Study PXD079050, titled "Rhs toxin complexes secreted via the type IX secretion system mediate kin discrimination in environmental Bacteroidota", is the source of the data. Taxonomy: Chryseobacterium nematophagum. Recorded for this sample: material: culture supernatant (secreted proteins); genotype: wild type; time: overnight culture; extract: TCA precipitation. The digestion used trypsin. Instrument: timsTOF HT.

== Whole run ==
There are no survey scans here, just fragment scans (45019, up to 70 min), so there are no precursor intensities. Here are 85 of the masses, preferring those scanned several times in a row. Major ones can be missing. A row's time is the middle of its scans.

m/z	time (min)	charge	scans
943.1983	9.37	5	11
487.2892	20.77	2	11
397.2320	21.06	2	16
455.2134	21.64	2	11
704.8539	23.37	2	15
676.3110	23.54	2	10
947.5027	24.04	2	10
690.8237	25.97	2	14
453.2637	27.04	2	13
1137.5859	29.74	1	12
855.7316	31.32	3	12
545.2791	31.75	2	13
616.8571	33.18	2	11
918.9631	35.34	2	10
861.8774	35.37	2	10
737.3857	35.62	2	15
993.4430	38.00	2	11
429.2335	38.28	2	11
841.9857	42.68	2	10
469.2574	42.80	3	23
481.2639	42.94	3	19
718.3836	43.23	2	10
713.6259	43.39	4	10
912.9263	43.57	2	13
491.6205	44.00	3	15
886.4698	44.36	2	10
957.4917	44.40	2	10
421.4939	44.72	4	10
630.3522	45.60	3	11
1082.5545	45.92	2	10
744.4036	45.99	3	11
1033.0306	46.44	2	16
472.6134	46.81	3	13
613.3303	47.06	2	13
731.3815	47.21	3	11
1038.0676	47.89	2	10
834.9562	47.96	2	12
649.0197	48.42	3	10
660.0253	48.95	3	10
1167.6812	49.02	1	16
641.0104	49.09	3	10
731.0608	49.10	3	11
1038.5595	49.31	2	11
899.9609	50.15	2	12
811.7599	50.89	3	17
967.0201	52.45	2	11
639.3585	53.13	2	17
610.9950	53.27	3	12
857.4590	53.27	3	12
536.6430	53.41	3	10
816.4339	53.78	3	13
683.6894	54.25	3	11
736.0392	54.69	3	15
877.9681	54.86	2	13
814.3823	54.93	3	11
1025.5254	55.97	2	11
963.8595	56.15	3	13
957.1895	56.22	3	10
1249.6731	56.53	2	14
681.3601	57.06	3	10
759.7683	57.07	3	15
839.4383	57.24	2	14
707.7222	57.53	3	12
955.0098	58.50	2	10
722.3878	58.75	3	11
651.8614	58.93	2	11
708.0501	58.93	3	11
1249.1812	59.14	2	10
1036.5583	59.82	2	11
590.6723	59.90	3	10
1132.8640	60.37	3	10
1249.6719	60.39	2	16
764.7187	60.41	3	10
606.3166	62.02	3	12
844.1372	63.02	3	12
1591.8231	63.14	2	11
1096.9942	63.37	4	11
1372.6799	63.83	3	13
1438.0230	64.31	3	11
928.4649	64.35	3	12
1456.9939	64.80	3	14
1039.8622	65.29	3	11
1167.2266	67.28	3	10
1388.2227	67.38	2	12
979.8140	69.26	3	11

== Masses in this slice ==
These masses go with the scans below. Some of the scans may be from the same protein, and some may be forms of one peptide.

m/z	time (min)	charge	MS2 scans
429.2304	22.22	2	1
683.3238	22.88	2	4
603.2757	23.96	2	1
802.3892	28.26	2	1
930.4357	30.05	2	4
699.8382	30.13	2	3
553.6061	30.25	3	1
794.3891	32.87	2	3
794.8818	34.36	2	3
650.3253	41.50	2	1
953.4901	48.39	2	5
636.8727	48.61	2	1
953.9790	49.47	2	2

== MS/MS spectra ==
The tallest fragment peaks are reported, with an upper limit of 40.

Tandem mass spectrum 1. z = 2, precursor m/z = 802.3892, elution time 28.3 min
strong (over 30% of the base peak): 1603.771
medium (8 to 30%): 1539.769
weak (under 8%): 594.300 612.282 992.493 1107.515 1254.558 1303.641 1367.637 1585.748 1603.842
ID: HVIM(ox)DGNNLGFTGGR, 90%
Source protein: Fibrobacter succinogenes major paralogous domain-containing protein (D1632_06130, A0A3M7LB12)
Peak identities: 594.300 is y6 | 612.282 is b5 | 992.493 is y10 | 1107.515 is y11 | 1254.558 is y12 | 1303.641 is y13-CH4SO | 1367.637 is y13 | 1603.771 is prec

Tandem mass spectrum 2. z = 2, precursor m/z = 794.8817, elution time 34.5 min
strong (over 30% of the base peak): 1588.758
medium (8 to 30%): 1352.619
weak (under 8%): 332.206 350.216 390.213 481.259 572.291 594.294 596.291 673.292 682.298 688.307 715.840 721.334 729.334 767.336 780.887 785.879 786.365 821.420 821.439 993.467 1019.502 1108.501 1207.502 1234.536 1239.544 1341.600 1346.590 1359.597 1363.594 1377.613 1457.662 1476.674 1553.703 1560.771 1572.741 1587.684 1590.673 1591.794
Relative to scan 1, the neutral mass is about 15.01 Da lighter. Shared peaks include that scan's y6. Shifted by that mass: scan 1's y12 to 1239.544, y13 to 1352.619.
ID: HVIMDGN(deam)NLGFTGGR, 75%; or HVIMDGNN(deam)LGFTGGR, 15%
The peaks do not settle the modification site.
Source protein: Fibrobacter succinogenes major paralogous domain-containing protein (D1632_06130, A0A3M7LB12)
Peak identities for the first candidate: 332.206 is b3-H2O | 350.216 is b3 | 390.213 is y4 | 481.259 is b4 | 594.294 is y6 | 596.291 is b5 | 785.879 is prec-H2O++ | 786.365 is prec-NH3++ | 821.420 is y8 | 993.467 is y10 | 1108.501 is y11 | 1239.544 is y12 | 1352.619 is y13 | 1588.758 is prec

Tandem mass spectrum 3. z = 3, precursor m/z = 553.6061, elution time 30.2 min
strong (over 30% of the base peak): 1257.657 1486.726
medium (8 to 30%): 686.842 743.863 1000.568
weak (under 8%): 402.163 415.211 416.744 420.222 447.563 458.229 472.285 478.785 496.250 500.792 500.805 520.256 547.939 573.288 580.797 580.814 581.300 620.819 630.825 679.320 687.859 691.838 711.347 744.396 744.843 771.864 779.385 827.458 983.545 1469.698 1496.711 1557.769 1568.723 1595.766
ID: TANDPC(cam)PAGFRVPTR, 99%
Source protein: Fibrobacter succinogenes major paralogous domain-containing protein (D1632_06130, A0A3M7LB12)
Peak identities: 402.163 is b4 | 416.744 is y7++ | 458.229 is y12+++ | 472.285 is y4 | 496.250 is y13+++ | 500.792 is y9++ | 547.939 is prec-NH3+++ | 580.797 is y10++ | 581.300 is y10++ iso1 | 620.819 is y11-NH3++ | 686.842 is y12++ | 743.863 is y13++ | 779.385 is y14++ | 983.545 is y9-NH3 | 1000.568 is y9 | 1257.657 is y11 | 1469.698 is y13-NH3 | 1486.726 is y13 | 1557.769 is y14

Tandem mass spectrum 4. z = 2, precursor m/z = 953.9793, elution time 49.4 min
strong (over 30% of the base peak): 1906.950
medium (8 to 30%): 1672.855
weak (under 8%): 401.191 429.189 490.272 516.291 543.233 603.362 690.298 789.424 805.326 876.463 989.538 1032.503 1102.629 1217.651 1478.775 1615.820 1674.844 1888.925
ID: AYGHNFN(deam)LLSGEIFPAR, 99%
Source protein: Fibrobacter succinogenes major paralogous domain-containing protein (D1632_06130, A0A3M7LB12)
Peak identities: 401.191 is a4 | 429.189 is b4 | 490.272 is y4 | 543.233 is b5 | 603.362 is y5 | 690.298 is b6 | 789.424 is y7 | 805.326 is b7 | 876.463 is y8 | 989.538 is y9 | 1102.629 is y10 | 1217.651 is y11 | 1478.775 is y13 | 1615.820 is y14 | 1672.855 is y15 | 1906.950 is prec

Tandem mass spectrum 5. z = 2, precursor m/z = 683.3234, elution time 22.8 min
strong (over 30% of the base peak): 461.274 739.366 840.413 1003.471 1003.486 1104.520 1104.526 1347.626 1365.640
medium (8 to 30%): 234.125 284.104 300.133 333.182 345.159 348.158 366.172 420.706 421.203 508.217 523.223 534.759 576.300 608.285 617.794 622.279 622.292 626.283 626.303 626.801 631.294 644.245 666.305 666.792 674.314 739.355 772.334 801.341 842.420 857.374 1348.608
ID: NFTYTYDKGEK, 99%
Source protein: Lipocalin-like domain-containing protein (D1632_17625, A0A3M7L5W8)
Peak identities: 234.125 is a2 | 333.182 is y3 | 345.159 is b3-H2O | 420.706 is y7++ | 461.274 is y4 | 508.217 is b4-H2O | 576.300 is y5 | 617.794 is y10-NH3++ | 626.303 is y10++ | 626.801 is y10++ iso1 | 674.314 is prec-H2O++ | 739.366 is y6 | 772.334 is b6-H2O | 840.413 is y7 | 1003.471 is y8 | 1104.520 is y9 | 1365.640 is prec

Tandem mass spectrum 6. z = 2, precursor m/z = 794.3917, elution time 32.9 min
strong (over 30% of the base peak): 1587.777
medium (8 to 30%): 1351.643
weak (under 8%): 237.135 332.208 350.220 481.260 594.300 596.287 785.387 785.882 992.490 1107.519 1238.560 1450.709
Compared with scan 1, this peptide measures about 15.99 Da lighter. The peaks in common include that scan's y6, y10 and y11. Shifted by that mass: that scan's b5 to 596.287, y12 to 1238.560, y13 to 1351.643.
ID: HVIMDGNNLGFTGGR, 90%
Source protein: Fibrobacter succinogenes major paralogous domain-containing protein (D1632_06130, A0A3M7LB12)
Peak identities: 237.135 is b2 | 332.208 is b3-H2O | 350.220 is b3 | 481.260 is b4 | 594.300 is y6 | 596.287 is b5 | 785.387 is prec-H2O++ | 785.882 is prec-NH3++ | 992.490 is y10 | 1107.519 is y11 | 1238.560 is y12 | 1351.643 is y13 | 1450.709 is y14 | 1587.777 is prec

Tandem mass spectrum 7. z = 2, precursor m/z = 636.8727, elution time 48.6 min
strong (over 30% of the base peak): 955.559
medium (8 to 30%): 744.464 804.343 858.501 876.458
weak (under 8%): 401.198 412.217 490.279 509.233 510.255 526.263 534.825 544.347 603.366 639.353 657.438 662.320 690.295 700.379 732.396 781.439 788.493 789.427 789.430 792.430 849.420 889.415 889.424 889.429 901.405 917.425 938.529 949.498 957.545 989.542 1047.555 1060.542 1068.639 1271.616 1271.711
ID: GFIPNSINIGLK, 99%
Source protein: MBL fold metallo-hydrolase (D1632_01375, A0A3M7LD35)
Peak identities: 412.217 is internal-IPNS | 526.263 is internal-PNSIN | 534.825 is y10++ | 544.347 is y5 | 657.438 is y6 | 744.464 is y7 | 858.501 is y8 | 938.529 is y9-NH3 | 955.559 is y9 | 1068.639 is y10
Looks chimeric with: AYGHNFNLLSGEIFPAR/3 at m/z 635.99, with 490.279 is y4 | 603.366 is y5 | 789.427 is y7 | 804.343 is b7 | 876.458 is y8 | 917.425 is b8 | 989.542 is y9

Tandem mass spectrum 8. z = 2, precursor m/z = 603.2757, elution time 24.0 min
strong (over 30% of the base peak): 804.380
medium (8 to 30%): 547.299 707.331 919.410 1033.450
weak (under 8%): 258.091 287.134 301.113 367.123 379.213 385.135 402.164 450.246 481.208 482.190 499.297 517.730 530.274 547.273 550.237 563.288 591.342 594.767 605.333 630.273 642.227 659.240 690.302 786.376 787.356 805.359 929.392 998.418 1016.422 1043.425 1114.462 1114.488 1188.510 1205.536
Against scan 3, this peptide measures about 453.26 Da lighter. Recurring here: that scan's b4. Moved by the same mass: that scan's y9 to 547.299 (y5 here), y11 to 804.380 (y7 here), y13 to 1033.450 (y9 here).
ID: TANDPC(cam)PAGFR, 99%
Source protein: Fibrobacter succinogenes major paralogous domain-containing protein (D1632_06130, A0A3M7LB12)
Peak identities: 258.091 is internal-PC(cam) | 287.134 is b3 | 301.113 is internal-AND | 379.213 is y3 | 385.135 is b4-NH3 | 402.164 is b4 | 450.246 is y4 | 481.208 is b5-H2O | 482.190 is b5-NH3 | 530.274 is y5-NH3 | 547.299 is y5 | 594.767 is prec-NH3++ | 630.273 is internal-PC(cam)PAGF | 642.227 is b6-NH3 | 659.240 is b6 | 690.302 is y6-NH3 | 707.331 is y6 | 787.356 is y7-NH3 | 804.380 is y7 | 919.410 is y8 | 1016.422 is y9-NH3 | 1033.450 is y9 | 1205.536 is prec

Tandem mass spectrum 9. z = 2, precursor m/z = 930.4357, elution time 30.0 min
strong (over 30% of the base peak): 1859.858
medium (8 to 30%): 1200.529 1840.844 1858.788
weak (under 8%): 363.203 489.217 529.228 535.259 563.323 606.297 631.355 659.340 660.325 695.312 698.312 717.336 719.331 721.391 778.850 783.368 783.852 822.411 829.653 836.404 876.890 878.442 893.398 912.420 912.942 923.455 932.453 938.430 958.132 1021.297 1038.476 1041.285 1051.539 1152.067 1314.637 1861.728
ID: LGSSSNIYN(deam)SDGTLSSTR, 90%
Source protein: Fibrobacter succinogenes major paralogous domain-containing protein (D1632_06130, A0A3M7LB12)
Peak identities: 363.203 is y3 | 529.228 is b6-NH3 | 563.323 is y5 | 659.340 is b7 | 721.391 is y7 | 822.411 is b8 | 923.455 is y9 | 1038.476 is y10 | 1314.637 is y12

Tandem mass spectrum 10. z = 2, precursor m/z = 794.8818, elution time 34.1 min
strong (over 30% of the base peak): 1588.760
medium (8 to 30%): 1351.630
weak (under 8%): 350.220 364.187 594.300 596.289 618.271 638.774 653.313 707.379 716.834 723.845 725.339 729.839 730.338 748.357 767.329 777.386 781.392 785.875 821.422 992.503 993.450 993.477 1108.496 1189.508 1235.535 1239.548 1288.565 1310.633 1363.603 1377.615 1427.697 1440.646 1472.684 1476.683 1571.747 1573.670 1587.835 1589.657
Compared with scan 6, the neutral mass is about 0.98 Da heavier. Recurring here: that scan's b3, b5 and y6. Shifted by that mass: scan 6's y10 to 993.477, y11 to 1108.496, y12 to 1239.548.
ID: HVIMDGN(deam)NLGFTGGR, 80%; or HVIMDGNN(deam)LGFTGGR, 10%
The peaks do not settle the modification site.
Source protein: Fibrobacter succinogenes major paralogous domain-containing protein (D1632_06130, A0A3M7LB12)
Peak identities for the first candidate: 350.220 is b3 | 594.300 is y6 | 596.289 is b5 | 653.313 is b6 | 707.379 is y7 | 785.875 is prec-H2O++ | 821.422 is y8 | 993.477 is y10 | 1108.496 is y11 | 1239.548 is y12 | 1588.760 is prec

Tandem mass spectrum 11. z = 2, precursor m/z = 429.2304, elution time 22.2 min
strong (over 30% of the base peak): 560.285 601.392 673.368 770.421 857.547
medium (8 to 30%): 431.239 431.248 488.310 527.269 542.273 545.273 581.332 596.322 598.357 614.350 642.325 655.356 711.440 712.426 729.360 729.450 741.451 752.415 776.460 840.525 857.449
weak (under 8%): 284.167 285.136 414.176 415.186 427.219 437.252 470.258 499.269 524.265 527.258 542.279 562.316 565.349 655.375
ID: SPIEFHK, 99%
Source protein: MBL fold metallo-hydrolase (D1632_01375, A0A3M7LD35)
Peak identities: 285.136 is internal-FH | 414.176 is internal-EFH | 427.219 is b4 | 431.239 is y3 | 527.258 is internal-IEFH | 542.273 is y4-H2O | 560.285 is y4 | 655.356 is y5-H2O | 673.368 is y5 | 752.415 is y6-H2O | 770.421 is y6 | 857.449 is prec

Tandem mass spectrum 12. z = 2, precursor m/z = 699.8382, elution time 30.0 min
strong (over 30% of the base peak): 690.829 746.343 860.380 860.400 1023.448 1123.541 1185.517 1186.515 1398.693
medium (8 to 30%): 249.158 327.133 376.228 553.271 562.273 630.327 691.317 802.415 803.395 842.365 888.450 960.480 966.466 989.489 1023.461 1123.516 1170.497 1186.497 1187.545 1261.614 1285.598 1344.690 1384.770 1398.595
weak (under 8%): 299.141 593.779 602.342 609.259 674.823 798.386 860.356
ID: not identified

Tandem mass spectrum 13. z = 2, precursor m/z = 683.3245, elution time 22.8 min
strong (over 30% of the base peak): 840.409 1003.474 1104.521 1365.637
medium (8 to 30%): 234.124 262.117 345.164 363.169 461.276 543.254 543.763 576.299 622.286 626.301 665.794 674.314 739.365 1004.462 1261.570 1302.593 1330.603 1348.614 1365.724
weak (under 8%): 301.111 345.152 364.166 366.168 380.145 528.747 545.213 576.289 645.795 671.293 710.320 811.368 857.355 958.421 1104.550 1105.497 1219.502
The same precursor as scan 5 and at about the same time. The peaks in common include that scan's y4, y5, y6, y7, y8, y9 and y10++.
ID: NFTYTYDKGEK, 99%
Source protein: Lipocalin-like domain-containing protein (D1632_17625, A0A3M7L5W8)
Peak identities: 234.124 is a2 | 262.117 is b2 | 345.152 is b3-H2O | 363.169 is b3 | 366.168 is internal-TYT | 380.145 is internal-TYD | 461.276 is y4 | 543.763 is y9-H2O++ | 576.299 is y5 | 626.301 is y10++ | 674.314 is prec-H2O++ | 739.365 is y6 | 840.409 is y7 | 1003.474 is y8 | 1104.521 is y9 | 1365.637 is prec

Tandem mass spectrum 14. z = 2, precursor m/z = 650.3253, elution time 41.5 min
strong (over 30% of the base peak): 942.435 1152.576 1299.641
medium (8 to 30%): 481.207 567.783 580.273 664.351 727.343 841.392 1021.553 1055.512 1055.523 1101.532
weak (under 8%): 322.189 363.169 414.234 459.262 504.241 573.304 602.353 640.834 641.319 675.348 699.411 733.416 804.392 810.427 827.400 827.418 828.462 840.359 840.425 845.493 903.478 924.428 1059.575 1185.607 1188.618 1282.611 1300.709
ID: FPITNFVC(cam)SSK, 99%
Source protein: MBL fold metallo-hydrolase (D1632_01375, A0A3M7LD35)
Peak identities: 363.169 is internal-TNF | 459.262 is b4 | 481.207 is y4 | 567.783 is y10-H2O++ | 573.304 is b5 | 580.273 is y5 | 641.319 is prec-H2O++ | 727.343 is y6 | 841.392 is y7 | 924.428 is y8-H2O | 942.435 is y8 | 1055.523 is y9 | 1152.576 is y10 | 1299.641 is prec

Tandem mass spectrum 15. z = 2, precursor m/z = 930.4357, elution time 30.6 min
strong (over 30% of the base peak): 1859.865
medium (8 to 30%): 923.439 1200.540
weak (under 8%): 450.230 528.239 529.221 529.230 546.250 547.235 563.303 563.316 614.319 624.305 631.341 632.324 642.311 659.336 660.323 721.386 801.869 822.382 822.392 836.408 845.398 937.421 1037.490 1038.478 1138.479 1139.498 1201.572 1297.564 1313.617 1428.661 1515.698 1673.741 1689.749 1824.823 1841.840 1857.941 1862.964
The same precursor as scan 9. A modification may sit on another residue here, which would move the fragments between the two sites. Recurring here: that scan's y5, y7 and y9.
ID: LGSSSN(deam)IYNSDGTLSSTR, 60%; or LGSSSNIYN(deam)SDGTLSSTR, 35%
The peaks do not settle the modification site.
Source protein: Fibrobacter succinogenes major paralogous domain-containing protein (D1632_06130, A0A3M7LB12)
Peak identities for the first candidate: 450.230 is y4 | 529.221 is b6-H2O | 547.235 is b6 | 563.316 is y5 | 632.324 is a7 | 642.311 is b7-H2O | 660.323 is b7 | 721.386 is y7 | 801.869 is y15++ | 836.408 is y8 | 845.398 is y16++ | 923.439 is y9 | 937.421 is b9 | 1037.490 is y10 | 1139.498 is b11 | 1200.540 is y11 | 1297.564 is b13 | 1313.617 is y12 | 1428.661 is y13 | 1515.698 is y14 | 1689.749 is y16 | 1859.865 is prec

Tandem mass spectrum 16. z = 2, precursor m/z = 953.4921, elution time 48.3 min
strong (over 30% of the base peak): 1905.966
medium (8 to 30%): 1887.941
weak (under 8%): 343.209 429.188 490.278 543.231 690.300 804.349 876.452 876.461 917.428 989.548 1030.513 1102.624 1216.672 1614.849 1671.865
Compared with scan 4, the neutral mass is about 0.97 Da lighter. Shared peaks include scan 4's b4, b5, b6, y4, y8, y9 and y10. Moved by the same mass: that scan's b7 to 804.349, y11 to 1216.672, y14 to 1614.849, y15 to 1671.865.
ID: AYGHNFNLLSGEIFPAR, 99%
Source protein: Fibrobacter succinogenes major paralogous domain-containing protein (D1632_06130, A0A3M7LB12)
Peak identities: 343.209 is y3 | 429.188 is b4 | 490.278 is y4 | 543.231 is b5 | 690.300 is b6 | 804.349 is b7 | 876.461 is y8 | 917.428 is b8 | 989.548 is y9 | 1030.513 is b9 | 1102.624 is y10 | 1216.672 is y11 | 1614.849 is y14 | 1671.865 is y15 | 1905.966 is prec

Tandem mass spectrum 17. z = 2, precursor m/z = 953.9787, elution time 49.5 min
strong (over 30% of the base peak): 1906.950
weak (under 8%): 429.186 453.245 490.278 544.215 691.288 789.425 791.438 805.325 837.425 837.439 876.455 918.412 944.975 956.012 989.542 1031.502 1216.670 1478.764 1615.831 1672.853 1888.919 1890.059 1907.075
The same precursor as scan 4 and at about the same time. A modification may sit on another residue here, which would move the fragments between the two sites. The peaks in common include that scan's b7, y4, y7, y8, y9, y13, y14 and y15.
ID: AYGHN(deam)FNLLSGEIFPAR, 99%
Source protein: Fibrobacter succinogenes major paralogous domain-containing protein (D1632_06130, A0A3M7LB12)
Peak identities: 429.186 is b4 | 490.278 is y4 | 544.215 is b5 | 691.288 is b6 | 789.425 is y7 | 805.325 is b7 | 876.455 is y8 | 918.412 is b8 | 944.975 is prec-H2O++ | 989.542 is y9 | 1031.502 is b9 | 1216.670 is y11 | 1478.764 is y13 | 1615.831 is y14 | 1672.853 is y15 | 1906.950 is prec

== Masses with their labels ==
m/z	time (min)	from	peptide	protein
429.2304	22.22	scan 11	SPIEFHK	MBL fold metallo-hydrolase (A0A3M7LD35)
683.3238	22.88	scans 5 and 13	NFTYTYDKGEK	Lipocalin-like domain-containing protein (A0A3M7L5W8)
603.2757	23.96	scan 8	TANDPC(cam)PAGFR	Fibrobacter succinogenes major paralogous domain-containing protein (A0A3M7LB12)
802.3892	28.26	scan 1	HVIM(ox)DGNNLGFTGGR	Fibrobacter succinogenes major paralogous domain-containing protein (A0A3M7LB12)
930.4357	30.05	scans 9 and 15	LGSSSNIYN(deam)SDGTLSSTR	Fibrobacter succinogenes major paralogous domain-containing protein (A0A3M7LB12)
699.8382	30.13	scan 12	no label	-
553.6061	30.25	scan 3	TANDPC(cam)PAGFRVPTR	Fibrobacter succinogenes major paralogous domain-containing protein (A0A3M7LB12)
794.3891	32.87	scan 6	HVIMDGNNLGFTGGR	Fibrobacter succinogenes major paralogous domain-containing protein (A0A3M7LB12)
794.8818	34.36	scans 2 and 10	HVIMDGN(deam)NLGFTGGR (site uncertain)	Fibrobacter succinogenes major paralogous domain-containing protein (A0A3M7LB12)
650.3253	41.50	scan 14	FPITNFVC(cam)SSK	MBL fold metallo-hydrolase (A0A3M7LD35)
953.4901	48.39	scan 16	AYGHNFNLLSGEIFPAR	Fibrobacter succinogenes major paralogous domain-containing protein (A0A3M7LB12)
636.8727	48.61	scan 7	GFIPNSINIGLK	MBL fold metallo-hydrolase (A0A3M7LD35)
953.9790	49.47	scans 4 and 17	AYGHNFN(deam)LLSGEIFPAR	Fibrobacter succinogenes major paralogous domain-containing protein (A0A3M7LB12)

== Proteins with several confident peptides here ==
- Scans 1, 2, 3, 4, 6, 8, 9, 10, 15, 16 and 17: 5 peptides of Fibrobacter succinogenes major paralogous domain-containing protein (D1632_06130, A0A3M7LB12). These scans cover residues 110-142, 514-528 and 601-617 of its 632 residues.
- Scans 7, 11 and 14: 3 peptides of MBL fold metallo-hydrolase (D1632_01375, A0A3M7LD35). These scans cover residues 279-297 and 457-467 of its 469 residues.